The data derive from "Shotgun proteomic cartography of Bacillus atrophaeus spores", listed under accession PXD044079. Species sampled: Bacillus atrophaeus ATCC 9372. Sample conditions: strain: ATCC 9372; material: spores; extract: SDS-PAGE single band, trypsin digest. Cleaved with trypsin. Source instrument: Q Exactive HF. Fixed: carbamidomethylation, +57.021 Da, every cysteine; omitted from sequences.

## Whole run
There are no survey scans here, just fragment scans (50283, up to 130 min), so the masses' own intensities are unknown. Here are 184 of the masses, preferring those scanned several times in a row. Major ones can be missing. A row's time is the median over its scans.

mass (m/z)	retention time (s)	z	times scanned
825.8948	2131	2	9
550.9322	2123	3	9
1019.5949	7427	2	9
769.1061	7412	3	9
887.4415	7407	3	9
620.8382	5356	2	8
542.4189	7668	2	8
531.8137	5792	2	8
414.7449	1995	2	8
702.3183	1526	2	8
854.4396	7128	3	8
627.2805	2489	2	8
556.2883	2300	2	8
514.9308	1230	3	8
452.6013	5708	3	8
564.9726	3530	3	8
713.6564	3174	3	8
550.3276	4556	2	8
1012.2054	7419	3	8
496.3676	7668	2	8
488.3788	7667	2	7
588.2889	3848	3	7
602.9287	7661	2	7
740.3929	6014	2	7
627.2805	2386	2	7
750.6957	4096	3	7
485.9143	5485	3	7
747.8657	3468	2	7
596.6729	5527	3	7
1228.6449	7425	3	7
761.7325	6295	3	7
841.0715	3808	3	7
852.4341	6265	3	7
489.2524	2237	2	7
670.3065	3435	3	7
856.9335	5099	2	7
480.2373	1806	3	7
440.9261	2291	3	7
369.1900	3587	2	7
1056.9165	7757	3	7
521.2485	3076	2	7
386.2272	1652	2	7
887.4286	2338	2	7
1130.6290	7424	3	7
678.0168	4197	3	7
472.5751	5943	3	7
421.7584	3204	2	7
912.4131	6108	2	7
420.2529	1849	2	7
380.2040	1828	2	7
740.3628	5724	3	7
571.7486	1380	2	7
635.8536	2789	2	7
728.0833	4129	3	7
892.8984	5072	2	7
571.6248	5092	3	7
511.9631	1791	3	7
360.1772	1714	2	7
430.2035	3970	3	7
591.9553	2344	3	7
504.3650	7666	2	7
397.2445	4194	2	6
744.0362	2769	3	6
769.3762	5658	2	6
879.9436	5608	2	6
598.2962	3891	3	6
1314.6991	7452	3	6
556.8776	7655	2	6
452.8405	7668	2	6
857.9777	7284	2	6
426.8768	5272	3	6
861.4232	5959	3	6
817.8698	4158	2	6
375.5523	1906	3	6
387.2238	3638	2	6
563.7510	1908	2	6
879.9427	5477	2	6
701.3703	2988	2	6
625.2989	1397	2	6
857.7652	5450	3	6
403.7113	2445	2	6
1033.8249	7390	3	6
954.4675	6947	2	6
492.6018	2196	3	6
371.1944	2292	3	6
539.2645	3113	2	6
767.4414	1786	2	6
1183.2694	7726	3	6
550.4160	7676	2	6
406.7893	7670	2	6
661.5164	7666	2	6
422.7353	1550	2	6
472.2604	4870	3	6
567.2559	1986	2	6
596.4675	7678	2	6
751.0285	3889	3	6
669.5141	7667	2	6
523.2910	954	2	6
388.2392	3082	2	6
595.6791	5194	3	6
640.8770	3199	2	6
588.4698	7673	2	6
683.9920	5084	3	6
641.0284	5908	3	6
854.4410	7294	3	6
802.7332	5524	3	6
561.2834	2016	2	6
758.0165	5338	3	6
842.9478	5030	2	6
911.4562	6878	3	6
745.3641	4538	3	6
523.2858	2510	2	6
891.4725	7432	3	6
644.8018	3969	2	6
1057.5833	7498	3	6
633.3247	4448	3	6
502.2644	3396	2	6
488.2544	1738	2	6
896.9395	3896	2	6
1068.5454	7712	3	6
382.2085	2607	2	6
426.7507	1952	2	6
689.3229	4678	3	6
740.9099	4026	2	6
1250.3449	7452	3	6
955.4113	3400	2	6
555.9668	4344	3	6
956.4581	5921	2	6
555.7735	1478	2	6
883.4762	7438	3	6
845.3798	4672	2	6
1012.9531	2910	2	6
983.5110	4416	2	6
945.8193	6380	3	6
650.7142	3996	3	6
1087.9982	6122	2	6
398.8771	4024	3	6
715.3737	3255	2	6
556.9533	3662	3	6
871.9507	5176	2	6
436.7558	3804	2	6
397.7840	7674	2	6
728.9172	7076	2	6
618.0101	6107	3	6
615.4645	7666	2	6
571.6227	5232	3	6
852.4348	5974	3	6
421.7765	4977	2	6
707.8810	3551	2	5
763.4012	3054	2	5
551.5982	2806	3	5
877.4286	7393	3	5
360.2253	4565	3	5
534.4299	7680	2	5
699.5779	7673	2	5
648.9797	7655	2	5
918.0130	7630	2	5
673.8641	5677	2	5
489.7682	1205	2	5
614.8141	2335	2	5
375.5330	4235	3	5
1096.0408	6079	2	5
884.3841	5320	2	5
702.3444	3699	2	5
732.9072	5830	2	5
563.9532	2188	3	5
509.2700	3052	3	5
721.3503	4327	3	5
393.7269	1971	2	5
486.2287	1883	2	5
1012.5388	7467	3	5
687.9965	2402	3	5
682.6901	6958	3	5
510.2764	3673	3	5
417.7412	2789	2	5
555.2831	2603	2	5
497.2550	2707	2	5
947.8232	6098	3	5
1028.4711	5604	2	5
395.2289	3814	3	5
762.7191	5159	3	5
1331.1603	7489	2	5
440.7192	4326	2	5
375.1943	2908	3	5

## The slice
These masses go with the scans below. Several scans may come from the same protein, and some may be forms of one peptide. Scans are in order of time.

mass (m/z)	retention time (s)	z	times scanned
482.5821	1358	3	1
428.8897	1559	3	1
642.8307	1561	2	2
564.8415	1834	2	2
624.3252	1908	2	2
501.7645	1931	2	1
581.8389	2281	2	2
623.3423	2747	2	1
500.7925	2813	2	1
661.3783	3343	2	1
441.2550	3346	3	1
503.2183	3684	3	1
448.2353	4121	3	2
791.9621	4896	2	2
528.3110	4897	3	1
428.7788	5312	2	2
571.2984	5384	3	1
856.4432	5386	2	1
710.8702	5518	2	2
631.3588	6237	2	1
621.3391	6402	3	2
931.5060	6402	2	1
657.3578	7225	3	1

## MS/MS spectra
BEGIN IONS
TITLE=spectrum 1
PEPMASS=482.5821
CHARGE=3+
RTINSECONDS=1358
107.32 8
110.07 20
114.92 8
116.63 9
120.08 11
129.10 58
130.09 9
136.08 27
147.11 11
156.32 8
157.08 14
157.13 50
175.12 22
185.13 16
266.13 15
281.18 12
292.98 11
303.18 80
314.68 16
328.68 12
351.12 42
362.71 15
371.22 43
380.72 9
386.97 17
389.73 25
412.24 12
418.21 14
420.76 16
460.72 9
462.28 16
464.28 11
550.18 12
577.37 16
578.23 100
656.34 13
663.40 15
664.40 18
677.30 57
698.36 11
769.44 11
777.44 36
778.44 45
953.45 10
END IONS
Peak assignments: 110.07 (imm H); 136.08 (imm Y); 175.12 (y1); 303.18 (y2); 328.68 (b5 2+); 418.21 (y3); 578.23 (y4); 677.30 (y5); 769.44 (b6); 953.45 (y7)
Best match: VKHQYLVCDQR, probability 0.99

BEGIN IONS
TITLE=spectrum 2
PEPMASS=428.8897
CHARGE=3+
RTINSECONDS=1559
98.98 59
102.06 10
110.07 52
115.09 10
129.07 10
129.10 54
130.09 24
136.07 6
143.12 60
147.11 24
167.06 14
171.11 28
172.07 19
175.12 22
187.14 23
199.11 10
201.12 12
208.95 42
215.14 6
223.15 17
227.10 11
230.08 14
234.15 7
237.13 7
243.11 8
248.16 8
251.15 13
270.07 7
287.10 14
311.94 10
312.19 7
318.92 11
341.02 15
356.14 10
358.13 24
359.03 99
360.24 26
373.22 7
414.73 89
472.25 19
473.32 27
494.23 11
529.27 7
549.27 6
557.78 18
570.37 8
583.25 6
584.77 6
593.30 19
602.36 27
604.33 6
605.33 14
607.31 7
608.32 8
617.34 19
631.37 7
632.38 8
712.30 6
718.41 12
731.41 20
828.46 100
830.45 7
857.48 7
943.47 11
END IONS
Peak assignments: 102.06 (imm E); 143.12 (a2); 171.11 (b2); 175.12 (y1); 243.11 (internal-AGN); 287.10 (internal-GND); 356.14 (internal-PEE); 358.13 (internal-AGND); 360.24 (y3); 414.73 (y7 2+); 472.25 (y8 2+); 473.32 (y4); 529.27 (y9 2+); 549.27 (y10-NH3 2+); 557.78 (y10 2+); 593.30 (y11 2+); 602.36 (y5); 731.41 (y6); 828.46 (y7); 943.47 (y8)
Best match: VAGNDPEEIGKR, probability 0.99

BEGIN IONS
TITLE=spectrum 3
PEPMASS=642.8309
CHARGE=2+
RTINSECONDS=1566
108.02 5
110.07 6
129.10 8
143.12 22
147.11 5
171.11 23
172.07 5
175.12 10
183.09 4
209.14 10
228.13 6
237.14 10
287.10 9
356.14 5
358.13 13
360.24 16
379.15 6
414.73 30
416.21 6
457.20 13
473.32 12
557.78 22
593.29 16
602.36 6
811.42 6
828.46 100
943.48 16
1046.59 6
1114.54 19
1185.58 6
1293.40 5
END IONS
Same neutral mass as scan 2, at another charge and at about the same time. The peaks in common include scan 2's y3, y4, y5, y7, y7 2+, y8, y10 2+ and y11 2+.
Peak assignments: 143.12 (a2); 171.11 (b2); 172.07 (internal-GN); 175.12 (y1); 228.13 (b3); 287.10 (internal-GND); 356.14 (internal-PEE); 358.13 (internal-AGND); 360.24 (y3); 414.73 (y7 2+); 457.20 (b5); 473.32 (y4); 557.78 (y10 2+); 593.29 (y11 2+); 602.36 (y5); 811.42 (y7-NH3); 828.46 (y7); 943.48 (y8); 1114.54 (y10); 1185.58 (y11)
Best match: VAGNDPEEIGKR, probability 0.99

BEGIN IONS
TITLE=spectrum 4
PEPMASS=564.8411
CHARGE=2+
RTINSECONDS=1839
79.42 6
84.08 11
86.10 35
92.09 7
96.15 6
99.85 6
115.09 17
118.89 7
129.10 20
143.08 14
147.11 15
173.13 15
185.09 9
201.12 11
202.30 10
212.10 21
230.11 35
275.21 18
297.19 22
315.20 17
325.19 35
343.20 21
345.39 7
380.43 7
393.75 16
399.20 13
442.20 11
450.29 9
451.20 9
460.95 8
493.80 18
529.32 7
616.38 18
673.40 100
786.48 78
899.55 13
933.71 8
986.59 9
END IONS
Peak assignments: 84.08 (imm K-NH3); 86.10 (imm L/I); 115.09 (a2); 129.10 (y1-H2O); 143.08 (b2); 147.11 (y1); 173.13 (internal-SI-CO); 201.12 (internal-SI); 212.10 (b3-H2O); 230.11 (b3); 275.21 (y2); 315.20 (a4); 325.19 (b4-H2O); 343.20 (b4); 393.75 (y8 2+); 450.29 (y9 2+); 493.80 (y10 2+); 529.32 (y11 2+); 616.38 (y6); 673.40 (y7); 786.48 (y8); 986.59 (y10)
Best match: AASIIGGANVKK, probability 0.99

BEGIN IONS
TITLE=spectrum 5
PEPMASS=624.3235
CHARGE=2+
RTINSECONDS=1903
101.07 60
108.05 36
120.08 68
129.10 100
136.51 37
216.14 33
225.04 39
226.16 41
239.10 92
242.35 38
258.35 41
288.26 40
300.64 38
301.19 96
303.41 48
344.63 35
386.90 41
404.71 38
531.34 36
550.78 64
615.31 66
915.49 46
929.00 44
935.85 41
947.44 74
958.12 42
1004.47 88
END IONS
Peak assignments: 101.07 (imm Q); 120.08 (imm F); 129.10 (y1-H2O); 301.19 (y3); 550.78 (y10 2+); 615.31 (precursor-H2O 2+); 915.49 (y8); 947.44 (b8); 1004.47 (b9)
Best match: FGQSIREEGPK, probability 0.90

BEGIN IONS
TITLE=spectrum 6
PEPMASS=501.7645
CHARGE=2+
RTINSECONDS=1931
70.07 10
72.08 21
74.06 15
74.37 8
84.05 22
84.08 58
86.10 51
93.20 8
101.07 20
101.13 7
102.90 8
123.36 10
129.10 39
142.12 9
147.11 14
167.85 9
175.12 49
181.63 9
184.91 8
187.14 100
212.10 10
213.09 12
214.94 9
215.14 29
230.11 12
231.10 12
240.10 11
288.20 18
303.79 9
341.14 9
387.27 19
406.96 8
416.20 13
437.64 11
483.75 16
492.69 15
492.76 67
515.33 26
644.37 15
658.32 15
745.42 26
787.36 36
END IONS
Peak assignments: 72.08 (imm V); 74.06 (imm T); 84.05 (imm E-H2O); 86.10 (imm L/I); 101.07 (a1); 175.12 (y1); 230.11 (a2); 240.10 (b2-H2O); 288.20 (y2); 341.14 (b3-H2O); 387.27 (y3); 492.76 (precursor-H2O 2+); 515.33 (y4); 644.37 (y5); 745.42 (y6)
Best match: QETEQVLR, probability 0.99

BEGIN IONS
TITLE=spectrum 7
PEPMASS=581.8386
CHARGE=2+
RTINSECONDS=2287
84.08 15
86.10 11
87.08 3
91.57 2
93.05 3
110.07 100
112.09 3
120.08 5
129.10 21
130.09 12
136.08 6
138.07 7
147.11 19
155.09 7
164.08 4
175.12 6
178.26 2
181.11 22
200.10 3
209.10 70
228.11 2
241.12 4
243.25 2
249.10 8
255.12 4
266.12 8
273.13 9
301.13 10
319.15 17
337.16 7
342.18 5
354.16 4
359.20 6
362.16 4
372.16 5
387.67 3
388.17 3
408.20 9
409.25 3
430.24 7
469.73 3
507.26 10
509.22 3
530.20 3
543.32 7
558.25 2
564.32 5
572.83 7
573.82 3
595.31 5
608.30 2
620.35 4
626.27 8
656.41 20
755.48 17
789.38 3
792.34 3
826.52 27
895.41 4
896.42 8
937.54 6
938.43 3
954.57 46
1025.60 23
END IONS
Peak assignments: 86.10 (imm L/I); 110.07 (imm H); 112.09 (imm R-NH3); 175.12 (y1); 181.11 (a2); 200.10 (internal-AQ); 209.10 (b2); 319.15 (b3-H2O); 337.16 (b3); 342.18 (y3-NH3); 359.20 (y3); 408.20 (b4); 430.24 (y4); 507.26 (b5); 543.32 (y5); 572.83 (precursor-H2O 2+); 620.35 (b6); 656.41 (y6); 755.48 (y7); 826.52 (y8); 937.54 (y9-NH3); 954.57 (y9); 1025.60 (y10)
Best match: HAQAVILAPSR, probability 0.99

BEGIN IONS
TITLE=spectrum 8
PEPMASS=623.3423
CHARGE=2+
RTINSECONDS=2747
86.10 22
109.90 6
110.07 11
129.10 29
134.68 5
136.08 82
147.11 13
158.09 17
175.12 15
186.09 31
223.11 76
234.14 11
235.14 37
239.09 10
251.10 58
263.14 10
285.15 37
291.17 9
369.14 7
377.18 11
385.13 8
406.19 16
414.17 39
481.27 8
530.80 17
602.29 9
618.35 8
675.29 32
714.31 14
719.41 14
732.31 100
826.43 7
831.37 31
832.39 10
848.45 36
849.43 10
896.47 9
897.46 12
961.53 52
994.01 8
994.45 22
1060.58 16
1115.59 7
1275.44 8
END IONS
Peak assignments: 86.10 (imm L/I); 158.09 (a2); 175.12 (y1); 186.09 (b2); 285.15 (b3); 377.18 (y3); 481.27 (y8 2+); 530.80 (y9 2+); 618.35 (y5); 719.41 (y6); 848.45 (y7); 961.53 (y8); 1060.58 (y9)
Best match: NAVIETLKSDR, probability 0.99

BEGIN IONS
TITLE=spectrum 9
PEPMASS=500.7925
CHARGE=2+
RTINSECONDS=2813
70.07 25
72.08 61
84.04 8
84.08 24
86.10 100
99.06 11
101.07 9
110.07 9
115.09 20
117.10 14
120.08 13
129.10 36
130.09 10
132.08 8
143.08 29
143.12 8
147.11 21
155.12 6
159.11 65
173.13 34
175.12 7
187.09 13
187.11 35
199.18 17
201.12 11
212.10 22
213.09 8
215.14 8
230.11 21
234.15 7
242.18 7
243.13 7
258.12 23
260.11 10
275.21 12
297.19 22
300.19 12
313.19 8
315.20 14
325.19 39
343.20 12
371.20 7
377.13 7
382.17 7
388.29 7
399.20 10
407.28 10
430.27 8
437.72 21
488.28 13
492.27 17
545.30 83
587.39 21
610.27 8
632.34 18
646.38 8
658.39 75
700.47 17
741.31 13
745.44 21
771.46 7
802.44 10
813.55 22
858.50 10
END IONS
Compared with scan 4, this peptide measures about 128.10 Da lighter. Recurring here: scan 4's b2, b4 and y1. Moved by the same mass: that scan's y6 to 488.28 (y5 here), y7 to 545.30 (y6 here), y8 to 658.39 (y7 here), y10 to 858.50 (y9 here).
Peak assignments: 72.08 (imm V); 84.08 (imm K-NH3); 86.10 (imm L/I); 115.09 (a2); 129.10 (y1-H2O); 130.09 (y1-NH3); 143.08 (b2); 147.11 (y1); 173.13 (internal-SI-CO); 201.12 (internal-SI); 212.10 (b3-H2O); 315.20 (a4); 325.19 (b4-H2O); 343.20 (b4); 488.28 (y5); 545.30 (y6); 658.39 (y7); 858.50 (y9)
Best match: AASIIGGANVK, probability 0.99
Further peaks fit a co-eluting peptide: SVLLAQIKK (2+), giving 187.11 (b2); 275.21 (y2); 300.19 (b3); 388.29 (y3); 587.39 (y5); 700.47 (y6); 813.55 (y7)

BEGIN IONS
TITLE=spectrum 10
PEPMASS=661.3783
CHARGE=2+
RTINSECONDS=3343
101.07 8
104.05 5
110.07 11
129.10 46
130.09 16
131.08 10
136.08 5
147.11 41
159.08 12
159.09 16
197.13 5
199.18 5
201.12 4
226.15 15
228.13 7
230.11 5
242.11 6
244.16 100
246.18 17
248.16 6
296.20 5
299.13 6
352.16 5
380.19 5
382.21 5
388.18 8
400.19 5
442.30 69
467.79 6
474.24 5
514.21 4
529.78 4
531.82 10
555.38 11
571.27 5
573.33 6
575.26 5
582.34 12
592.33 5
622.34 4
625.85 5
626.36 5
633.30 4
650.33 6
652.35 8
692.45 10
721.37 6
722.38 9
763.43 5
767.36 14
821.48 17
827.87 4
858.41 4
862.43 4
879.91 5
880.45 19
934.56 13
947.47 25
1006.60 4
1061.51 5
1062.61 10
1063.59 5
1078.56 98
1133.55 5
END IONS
Peak assignments: 110.07 (imm H); 129.10 (y1-H2O); 130.09 (y1-NH3); 131.08 (a2); 147.11 (y1); 159.08 (b2); 197.13 (internal-PV); 230.11 (internal-TGA); 242.11 (b3-H2O); 246.18 (y2); 296.20 (internal-PVV); 299.13 (b4-H2O); 380.19 (internal-IEH); 388.18 (b5); 442.30 (y4); 467.79 (y8 2+); 529.78 (b11-H2O 2+); 531.82 (y10 2+); 555.38 (y5); 573.33 (y11-H2O 2+); 582.34 (y11 2+); 625.85 (y12 2+); 692.45 (y6); 767.36 (b8); 821.48 (y7); 862.43 (b9-H2O); 880.45 (b9); 934.56 (y8); 1062.61 (y10)
Best match: ASTGAIEHIPVVK, probability 0.99

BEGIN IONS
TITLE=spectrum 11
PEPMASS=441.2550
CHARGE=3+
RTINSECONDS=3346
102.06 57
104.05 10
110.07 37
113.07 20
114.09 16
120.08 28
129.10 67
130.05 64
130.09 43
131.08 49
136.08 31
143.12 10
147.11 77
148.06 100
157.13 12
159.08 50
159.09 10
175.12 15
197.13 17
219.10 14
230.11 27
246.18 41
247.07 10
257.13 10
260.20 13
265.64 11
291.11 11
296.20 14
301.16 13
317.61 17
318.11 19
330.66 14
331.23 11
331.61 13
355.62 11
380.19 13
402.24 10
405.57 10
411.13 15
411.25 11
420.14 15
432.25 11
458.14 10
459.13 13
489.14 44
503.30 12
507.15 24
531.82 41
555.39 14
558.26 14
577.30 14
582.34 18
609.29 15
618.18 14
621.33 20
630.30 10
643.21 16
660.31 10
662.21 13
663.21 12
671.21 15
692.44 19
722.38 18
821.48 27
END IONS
The same neutral mass as scan 10, at another charge and at about the same time. The peaks in common include that scan's b2, y1, y2, y5, y6, y7, y10 2+ and y11 2+.
Peak assignments: 102.06 (imm E); 110.07 (imm H); 129.10 (y1-H2O); 130.09 (y1-NH3); 131.08 (a2); 147.11 (y1); 159.08 (b2); 230.11 (internal-TGA); 246.18 (y2); 296.20 (internal-PVV); 380.19 (internal-IEH); 402.24 (y7-H2O 2+); 411.25 (y7 2+); 503.30 (y9 2+); 531.82 (y10 2+); 555.39 (y5); 582.34 (y11 2+); 630.30 (b7); 692.44 (y6); 821.48 (y7)
Best match: ASTGAIEHIPVVK, probability 0.99

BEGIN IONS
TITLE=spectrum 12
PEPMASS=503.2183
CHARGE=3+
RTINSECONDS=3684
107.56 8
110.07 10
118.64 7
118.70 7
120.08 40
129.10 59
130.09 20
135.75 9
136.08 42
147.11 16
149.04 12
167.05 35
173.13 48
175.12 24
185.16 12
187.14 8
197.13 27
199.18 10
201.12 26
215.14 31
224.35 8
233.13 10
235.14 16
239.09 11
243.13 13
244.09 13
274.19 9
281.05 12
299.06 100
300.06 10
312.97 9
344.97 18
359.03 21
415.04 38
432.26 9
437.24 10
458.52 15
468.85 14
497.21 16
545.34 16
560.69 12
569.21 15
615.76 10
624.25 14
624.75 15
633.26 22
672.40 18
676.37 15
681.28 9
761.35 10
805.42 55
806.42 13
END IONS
Peak assignments: -
Best match: unidentified

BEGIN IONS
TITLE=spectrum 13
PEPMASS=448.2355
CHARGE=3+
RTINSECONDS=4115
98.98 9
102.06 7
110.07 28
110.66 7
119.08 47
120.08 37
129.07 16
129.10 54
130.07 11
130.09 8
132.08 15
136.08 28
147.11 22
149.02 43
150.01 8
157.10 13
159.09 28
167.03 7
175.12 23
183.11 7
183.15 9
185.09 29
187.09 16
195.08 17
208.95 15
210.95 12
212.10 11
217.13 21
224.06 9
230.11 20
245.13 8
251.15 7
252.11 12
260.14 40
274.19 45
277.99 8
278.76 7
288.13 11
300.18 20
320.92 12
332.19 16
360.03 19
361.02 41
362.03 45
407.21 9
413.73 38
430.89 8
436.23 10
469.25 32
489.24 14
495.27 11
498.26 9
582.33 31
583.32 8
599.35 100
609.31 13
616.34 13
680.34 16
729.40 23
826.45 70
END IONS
Peak assignments: 110.07 (imm H); 120.08 (imm F); 129.10 (y1-H2O); 130.09 (y1-NH3); 147.11 (y1); 159.09 (imm W); 212.10 (b2-H2O); 230.11 (b2); 332.19 (y3); 413.73 (y7 2+); 469.25 (y4); 498.26 (y8-NH3 2+); 582.33 (y5); 609.31 (internal-PFLHN); 729.40 (y6); 826.45 (y7)
Best match: TQTWPFLHNAK, probability 0.99

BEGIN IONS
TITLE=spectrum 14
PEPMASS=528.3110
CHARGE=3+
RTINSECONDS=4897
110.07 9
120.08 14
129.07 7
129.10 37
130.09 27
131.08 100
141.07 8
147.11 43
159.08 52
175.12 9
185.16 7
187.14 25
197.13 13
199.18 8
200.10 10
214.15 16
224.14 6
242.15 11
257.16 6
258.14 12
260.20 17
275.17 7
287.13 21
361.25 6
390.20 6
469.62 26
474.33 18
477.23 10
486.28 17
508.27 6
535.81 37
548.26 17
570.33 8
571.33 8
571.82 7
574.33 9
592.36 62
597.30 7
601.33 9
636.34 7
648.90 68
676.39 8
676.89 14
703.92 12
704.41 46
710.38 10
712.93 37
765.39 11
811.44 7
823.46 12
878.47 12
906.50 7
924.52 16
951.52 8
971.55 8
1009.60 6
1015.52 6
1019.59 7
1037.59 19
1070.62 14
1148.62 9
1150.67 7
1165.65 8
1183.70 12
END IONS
Peak assignments: 129.10 (y1-H2O); 130.09 (y1-NH3); 131.08 (a2); 141.07 (b2-H2O); 147.11 (y1); 159.08 (b2); 200.10 (internal-AQ); 214.15 (internal-QL-CO); 242.15 (internal-QL); 260.20 (y2); 287.13 (b3); 361.25 (y3); 474.33 (y4); 486.28 (y8 2+); 535.81 (y9 2+); 592.36 (y10 2+); 648.90 (y11 2+); 703.92 (y12-H2O 2+); 704.41 (y12-NH3 2+); 712.93 (y12 2+); 971.55 (y8); 1070.62 (y9); 1183.70 (y10)
Best match: SAQLLVERPDLTIK, probability 0.99

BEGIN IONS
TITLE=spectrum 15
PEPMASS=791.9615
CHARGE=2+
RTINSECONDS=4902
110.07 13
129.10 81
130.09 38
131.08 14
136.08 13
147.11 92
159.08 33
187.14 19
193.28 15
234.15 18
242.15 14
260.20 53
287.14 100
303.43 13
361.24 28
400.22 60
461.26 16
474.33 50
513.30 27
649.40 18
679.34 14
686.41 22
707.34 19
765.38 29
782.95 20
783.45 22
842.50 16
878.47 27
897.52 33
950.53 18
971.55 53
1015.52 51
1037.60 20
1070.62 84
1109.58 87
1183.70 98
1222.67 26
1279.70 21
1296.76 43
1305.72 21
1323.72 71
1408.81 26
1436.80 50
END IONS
The same neutral mass as scan 14, at another charge and at about the same time. Recurring here: scan 14's b3, y1, y2, y3, y4, y8, y9 and y10.
Peak assignments: 129.10 (y1-H2O); 130.09 (y1-NH3); 131.08 (a2); 147.11 (y1); 159.08 (b2); 242.15 (internal-QL); 260.20 (y2); 287.14 (b3); 361.24 (y3); 400.22 (b4); 474.33 (y4); 513.30 (b5); 686.41 (y6); 782.95 (precursor-H2O 2+); 783.45 (precursor-NH3 2+); 842.50 (y7); 897.52 (b8); 971.55 (y8); 1070.62 (y9); 1109.58 (b10); 1183.70 (y10); 1222.67 (b11); 1296.76 (y11); 1305.72 (b12-H2O); 1323.72 (b12); 1408.81 (a13); 1436.80 (b13)
Best match: SAQLLVERPDLTIK, probability 0.99

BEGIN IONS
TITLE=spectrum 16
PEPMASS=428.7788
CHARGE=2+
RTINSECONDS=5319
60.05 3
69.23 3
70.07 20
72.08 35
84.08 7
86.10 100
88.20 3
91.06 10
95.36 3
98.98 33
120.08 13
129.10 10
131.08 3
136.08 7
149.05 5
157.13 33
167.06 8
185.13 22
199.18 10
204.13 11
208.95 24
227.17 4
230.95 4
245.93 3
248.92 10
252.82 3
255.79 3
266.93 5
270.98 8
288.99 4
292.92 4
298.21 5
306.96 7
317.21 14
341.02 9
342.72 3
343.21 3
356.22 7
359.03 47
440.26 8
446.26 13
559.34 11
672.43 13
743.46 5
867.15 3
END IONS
Peak assignments: 84.08 (imm K-NH3); 86.10 (imm L/I); 129.10 (y1-H2O); 157.13 (a2); 185.13 (b2); 199.18 (internal-LI-CO); 204.13 (y2); 227.17 (internal-LI); 298.21 (b3); 317.21 (y3); 356.22 (internal-LIE); 446.26 (y4); 559.34 (y5); 672.43 (y6); 743.46 (y7)
Best match: LALIELGK, probability 0.99

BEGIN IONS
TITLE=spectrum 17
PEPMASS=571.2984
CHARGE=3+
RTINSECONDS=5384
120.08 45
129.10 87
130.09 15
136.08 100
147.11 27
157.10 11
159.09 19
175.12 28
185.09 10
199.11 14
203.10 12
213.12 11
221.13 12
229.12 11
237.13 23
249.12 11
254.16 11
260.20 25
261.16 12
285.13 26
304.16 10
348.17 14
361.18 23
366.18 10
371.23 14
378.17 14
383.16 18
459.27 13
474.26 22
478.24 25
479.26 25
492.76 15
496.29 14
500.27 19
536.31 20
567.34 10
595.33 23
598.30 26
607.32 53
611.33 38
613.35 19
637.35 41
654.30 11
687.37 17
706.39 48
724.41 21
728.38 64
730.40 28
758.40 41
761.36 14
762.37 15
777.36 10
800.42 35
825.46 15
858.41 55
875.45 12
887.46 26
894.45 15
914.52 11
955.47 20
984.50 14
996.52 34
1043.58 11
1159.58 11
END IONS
Peak assignments: 120.08 (imm F); 129.10 (y1-H2O); 130.09 (y1-NH3); 136.08 (imm Y); 147.11 (y1); 260.20 (y2); 371.23 (b3); 378.17 (internal-TFE); 492.76 (y8 2+); 500.27 (b4); 536.31 (y4); 598.30 (y10-NH3 2+); 613.35 (b5); 637.35 (y5); 728.38 (b6); 800.42 (y6); 887.46 (y7); 894.45 (b8-H2O); 984.50 (y8)
Best match: KLEEIDPSYTFEIK, probability 0.99

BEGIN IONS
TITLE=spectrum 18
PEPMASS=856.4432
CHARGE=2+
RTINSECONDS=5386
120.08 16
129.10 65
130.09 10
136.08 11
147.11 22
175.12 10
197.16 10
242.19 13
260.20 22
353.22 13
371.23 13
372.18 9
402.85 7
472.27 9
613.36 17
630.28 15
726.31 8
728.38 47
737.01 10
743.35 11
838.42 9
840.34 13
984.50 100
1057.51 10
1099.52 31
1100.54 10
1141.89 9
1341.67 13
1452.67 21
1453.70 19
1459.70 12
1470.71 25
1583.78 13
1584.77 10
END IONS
The same neutral mass as scan 17, in a different charge state and at about the same time. The peaks in common include that scan's b3, b5, b6, y1, y2 and y8.
Peak assignments: 120.08 (imm F); 129.10 (y1-H2O); 130.09 (y1-NH3); 136.08 (imm Y); 147.11 (y1); 242.19 (b2); 260.20 (y2); 353.22 (b3-H2O); 371.23 (b3); 372.18 (internal-LEE); 613.36 (b5); 728.38 (b6); 984.50 (y8); 1057.51 (b9-H2O); 1099.52 (y9); 1341.67 (y11); 1452.67 (b12); 1453.70 (y12-NH3); 1470.71 (y12); 1583.78 (y13)
Best match: KLEEIDPSYTFEIK, probability 0.99

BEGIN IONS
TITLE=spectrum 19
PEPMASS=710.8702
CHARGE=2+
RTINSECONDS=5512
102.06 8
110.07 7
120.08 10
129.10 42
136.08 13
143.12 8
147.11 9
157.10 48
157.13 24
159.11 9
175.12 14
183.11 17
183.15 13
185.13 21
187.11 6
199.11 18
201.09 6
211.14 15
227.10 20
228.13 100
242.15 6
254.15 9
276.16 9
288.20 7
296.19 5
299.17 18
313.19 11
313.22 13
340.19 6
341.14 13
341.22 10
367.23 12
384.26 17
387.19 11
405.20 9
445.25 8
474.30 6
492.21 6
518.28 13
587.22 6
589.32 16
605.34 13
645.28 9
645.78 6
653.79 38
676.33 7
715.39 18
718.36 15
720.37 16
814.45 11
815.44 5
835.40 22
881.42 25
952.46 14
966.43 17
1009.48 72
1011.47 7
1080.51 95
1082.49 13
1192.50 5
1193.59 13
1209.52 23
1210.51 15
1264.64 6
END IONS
Peak assignments: 102.06 (imm E); 129.10 (a2); 136.08 (imm Y); 147.11 (y1); 157.10 (b2); 157.13 (internal-AL-CO); 185.13 (internal-AL); 201.09 (internal-EA); 228.13 (b3); 242.15 (internal-LAG); 276.16 (y2); 313.19 (internal-ALAG); 313.22 (a4); 341.22 (b4); 387.19 (y3-H2O); 405.20 (y3); 518.28 (y4); 589.32 (y5); 718.36 (y6); 881.42 (y7); 952.46 (y8); 1009.48 (y9); 1080.51 (y10); 1264.64 (y12)
Best match: GVALAGAYEALEEK, probability 0.99

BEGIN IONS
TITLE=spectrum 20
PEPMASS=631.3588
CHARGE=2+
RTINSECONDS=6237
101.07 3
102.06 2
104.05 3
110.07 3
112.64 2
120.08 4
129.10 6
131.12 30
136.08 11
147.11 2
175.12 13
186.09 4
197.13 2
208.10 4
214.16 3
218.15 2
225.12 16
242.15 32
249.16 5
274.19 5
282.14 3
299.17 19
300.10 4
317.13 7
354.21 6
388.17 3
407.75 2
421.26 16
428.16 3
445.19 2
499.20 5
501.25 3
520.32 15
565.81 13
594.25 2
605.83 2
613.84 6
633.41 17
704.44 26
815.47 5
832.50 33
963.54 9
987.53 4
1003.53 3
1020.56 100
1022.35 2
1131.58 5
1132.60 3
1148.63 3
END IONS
Peak assignments: 101.07 (imm Q); 104.05 (imm M); 120.08 (imm F); 175.12 (y1); 186.09 (internal-QG); 214.16 (a2); 225.12 (b2-NH3); 242.15 (b2); 274.19 (y2); 282.14 (b3-NH3); 299.17 (b3); 317.13 (internal-QGM); 388.17 (internal-GMQA); 421.26 (y3); 445.19 (internal-QGMQ); 520.32 (y4); 633.41 (y5); 704.44 (y6); 815.47 (y7-NH3); 832.50 (y7); 963.54 (y8); 1003.53 (y9-NH3); 1020.56 (y9); 1148.63 (y10)
Best match: LQGMQALVFVR, probability 0.99

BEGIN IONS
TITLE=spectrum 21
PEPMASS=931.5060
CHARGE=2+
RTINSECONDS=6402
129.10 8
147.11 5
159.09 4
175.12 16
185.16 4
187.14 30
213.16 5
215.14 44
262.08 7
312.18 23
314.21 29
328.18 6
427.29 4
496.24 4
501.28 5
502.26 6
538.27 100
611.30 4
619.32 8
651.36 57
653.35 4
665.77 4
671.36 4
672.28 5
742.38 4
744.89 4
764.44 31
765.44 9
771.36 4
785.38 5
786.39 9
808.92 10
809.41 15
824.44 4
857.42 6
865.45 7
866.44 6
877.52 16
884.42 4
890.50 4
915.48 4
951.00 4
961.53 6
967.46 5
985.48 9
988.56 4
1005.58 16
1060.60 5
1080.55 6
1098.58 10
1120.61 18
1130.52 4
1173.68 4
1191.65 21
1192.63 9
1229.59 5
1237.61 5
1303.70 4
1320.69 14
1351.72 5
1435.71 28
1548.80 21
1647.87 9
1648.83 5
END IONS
Peak assignments: 175.12 (y1); 185.16 (internal-IV-CO); 187.14 (a2); 213.16 (internal-IV); 215.14 (b2); 312.18 (y2); 314.21 (b3); 328.18 (internal-VLD); 427.29 (b4); 538.27 (y4); 651.36 (y5); 653.35 (b6-H2O); 671.36 (b6); 764.44 (y6); 824.44 (y14 2+); 857.42 (b8); 877.52 (y7); 967.46 (b9-H2O); 985.48 (b9); 988.56 (y8-NH3); 1005.58 (y8); 1080.55 (b10-H2O); 1120.61 (y9); 1191.65 (y10); 1320.69 (y11); 1435.71 (y12); 1548.80 (y13); 1647.87 (y14)
Best match: TIVLDEADQLILPEHR, probability 0.99

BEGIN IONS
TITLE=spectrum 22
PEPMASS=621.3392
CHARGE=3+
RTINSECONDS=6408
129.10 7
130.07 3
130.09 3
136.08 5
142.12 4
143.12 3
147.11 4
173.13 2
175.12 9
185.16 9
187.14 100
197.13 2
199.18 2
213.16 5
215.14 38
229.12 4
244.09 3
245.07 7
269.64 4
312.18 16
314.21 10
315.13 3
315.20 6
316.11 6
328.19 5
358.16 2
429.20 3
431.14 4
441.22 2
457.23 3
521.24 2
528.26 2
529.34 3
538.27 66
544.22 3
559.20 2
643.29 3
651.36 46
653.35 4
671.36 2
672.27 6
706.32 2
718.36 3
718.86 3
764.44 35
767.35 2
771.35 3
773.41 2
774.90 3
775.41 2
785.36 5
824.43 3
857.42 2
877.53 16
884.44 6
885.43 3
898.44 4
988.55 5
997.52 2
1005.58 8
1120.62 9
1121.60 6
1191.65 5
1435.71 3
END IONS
The same neutral mass as scan 21, at another charge and at about the same time. The peaks in common include scan 21's y2, y4, y5, y6, y7, y8, y10 and y12.
Peak assignments: 175.12 (y1); 185.16 (internal-IV-CO); 187.14 (a2); 197.13 (b2-H2O); 213.16 (internal-IV); 215.14 (b2); 229.12 (internal-LD); 244.09 (internal-DQ); 245.07 (internal-DE); 269.64 (y4 2+); 312.18 (y2); 314.21 (b3); 315.13 (internal-ADQ); 328.19 (internal-VLD); 358.16 (internal-LDE); 429.20 (internal-LDEA); 431.14 (internal-DEAD); 441.22 (y3); 457.23 (internal-VLDE); 521.24 (y4-NH3); 538.27 (y4); 651.36 (y5); 653.35 (b6-H2O); 671.36 (b6); 718.36 (y12 2+); 764.44 (y6); 774.90 (y13 2+); 857.42 (b8); 877.53 (y7); 988.55 (y8-NH3); 1005.58 (y8); 1191.65 (y10); 1435.71 (y12)
Best match: TIVLDEADQLILPEHR, probability 0.99

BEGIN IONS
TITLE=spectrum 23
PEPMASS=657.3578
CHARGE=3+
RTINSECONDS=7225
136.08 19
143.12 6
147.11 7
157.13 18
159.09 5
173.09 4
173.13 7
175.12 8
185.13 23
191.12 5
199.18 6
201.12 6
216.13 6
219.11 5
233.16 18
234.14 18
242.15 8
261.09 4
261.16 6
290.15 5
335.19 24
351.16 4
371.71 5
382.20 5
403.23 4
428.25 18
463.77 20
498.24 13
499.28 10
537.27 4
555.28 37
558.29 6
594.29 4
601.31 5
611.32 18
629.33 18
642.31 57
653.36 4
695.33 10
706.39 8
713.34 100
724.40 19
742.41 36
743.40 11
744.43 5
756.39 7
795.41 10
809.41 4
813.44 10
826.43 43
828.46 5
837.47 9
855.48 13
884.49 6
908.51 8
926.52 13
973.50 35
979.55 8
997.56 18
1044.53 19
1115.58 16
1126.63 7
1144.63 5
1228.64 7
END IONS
Peak assignments: 136.08 (imm Y); 147.11 (y1); 157.13 (a2); 185.13 (b2); 191.12 (internal-AF-CO); 216.13 (y2-H2O); 219.11 (internal-AF); 233.16 (internal-FI-CO); 234.14 (y2); 242.15 (b3); 261.16 (internal-FI); 290.15 (internal-AAF); 335.19 (y3); 403.23 (internal-IAAF); 537.27 (y5-H2O); 555.28 (y5); 558.29 (b7); 611.32 (b8-H2O); 629.33 (b8); 642.31 (y6); 695.33 (y7-H2O); 713.34 (y7); 724.40 (b9-H2O); 742.41 (b9); 809.41 (y8-NH3); 826.43 (y8); 837.47 (b10-H2O); 855.48 (b10); 908.51 (b11-H2O); 926.52 (b11); 973.50 (y9); 979.55 (b12-H2O); 997.56 (b12); 1044.53 (y10); 1115.58 (y11); 1126.63 (b13-H2O); 1144.63 (b13); 1228.64 (y12)
Best match: LAGTSAGAIIAAFIASGYTSK, probability 0.99

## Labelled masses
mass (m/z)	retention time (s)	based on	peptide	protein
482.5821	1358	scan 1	VKHQYLVCDQR	ATP-dependent RNA helicase (A0ABM5LTU3)
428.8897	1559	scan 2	VAGNDPEEIGKR	hemC
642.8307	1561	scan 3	VAGNDPEEIGKR	hemC
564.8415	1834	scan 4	AASIIGGANVKK	ATP-dependent RNA helicase (A0ABM5LTU3)
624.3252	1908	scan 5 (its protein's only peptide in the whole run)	FGQSIREEGPK	mraY (rests on one peptide)
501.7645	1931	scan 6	QETEQVLR	ATP-dependent RNA helicase (A0ABM5LTU3)
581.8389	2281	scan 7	HAQAVILAPSR	ATP-dependent RNA helicase (A0ABM5LTU3)
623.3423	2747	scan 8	NAVIETLKSDR	23S rRNA methyltransferase (A0ABM5M3K7)
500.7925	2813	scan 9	AASIIGGANVK	ATP-dependent RNA helicase (A0ABM5LTU3)
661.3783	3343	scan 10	ASTGAIEHIPVVK	23S rRNA methyltransferase (A0ABM5M3K7)
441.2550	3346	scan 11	ASTGAIEHIPVVK	23S rRNA methyltransferase (A0ABM5M3K7)
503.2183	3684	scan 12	no label	-
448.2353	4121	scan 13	TQTWPFLHNAK	ATP-dependent RNA helicase (A0ABM5LTU3)
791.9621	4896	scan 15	SAQLLVERPDLTIK	hemC
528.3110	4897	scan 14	SAQLLVERPDLTIK	hemC
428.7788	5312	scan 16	LALIELGK	PNPLA domain-containing protein (A0ABM5LYP4)
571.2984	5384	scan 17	KLEEIDPSYTFEIK	hemC
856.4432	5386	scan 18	KLEEIDPSYTFEIK	hemC
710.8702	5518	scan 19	GVALAGAYEALEEK	PNPLA domain-containing protein (A0ABM5LYP4)
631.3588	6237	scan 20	LQGMQALVFVR	ATP-dependent RNA helicase (A0ABM5LTU3)
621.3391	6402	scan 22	TIVLDEADQLILPEHR	ATP-dependent RNA helicase (A0ABM5LTU3)
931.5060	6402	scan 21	TIVLDEADQLILPEHR	ATP-dependent RNA helicase (A0ABM5LTU3)
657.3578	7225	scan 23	LAGTSAGAIIAAFIASGYTSK	PNPLA domain-containing protein (A0ABM5LYP4)

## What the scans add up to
- Scans 1, 4, 6, 7, 9, 13, 20, 21 and 22: 8 peptides of ATP-dependent RNA helicase (BATR1942_01310, A0ABM5LTU3). These scans cover residues 2-12, 72-82, 103-114, 149-164, 189-196, 217-227 and 239-249 of its 376 residues.
- Scans 2, 3, 14, 15, 17 and 18: 3 peptides of Porphobilinogen deaminase (hemC, A0ABM5LZL0). These scans cover residues 24-37, 131-144 and 276-287 of its 313 residues.
- Scans 8, 10 and 11: 2 peptides of 23S rRNA methyltransferase (BATR1942_19090, A0ABM5M3K7). These scans cover residues 12-22 and 143-155 of its 249 residues.
- Scans 16, 19 and 23: 3 peptides of PNPLA domain-containing protein (BATR1942_10570, A0ABM5LYP4). These scans cover residues 14-27, 34-54 and 272-279 of its 291 residues.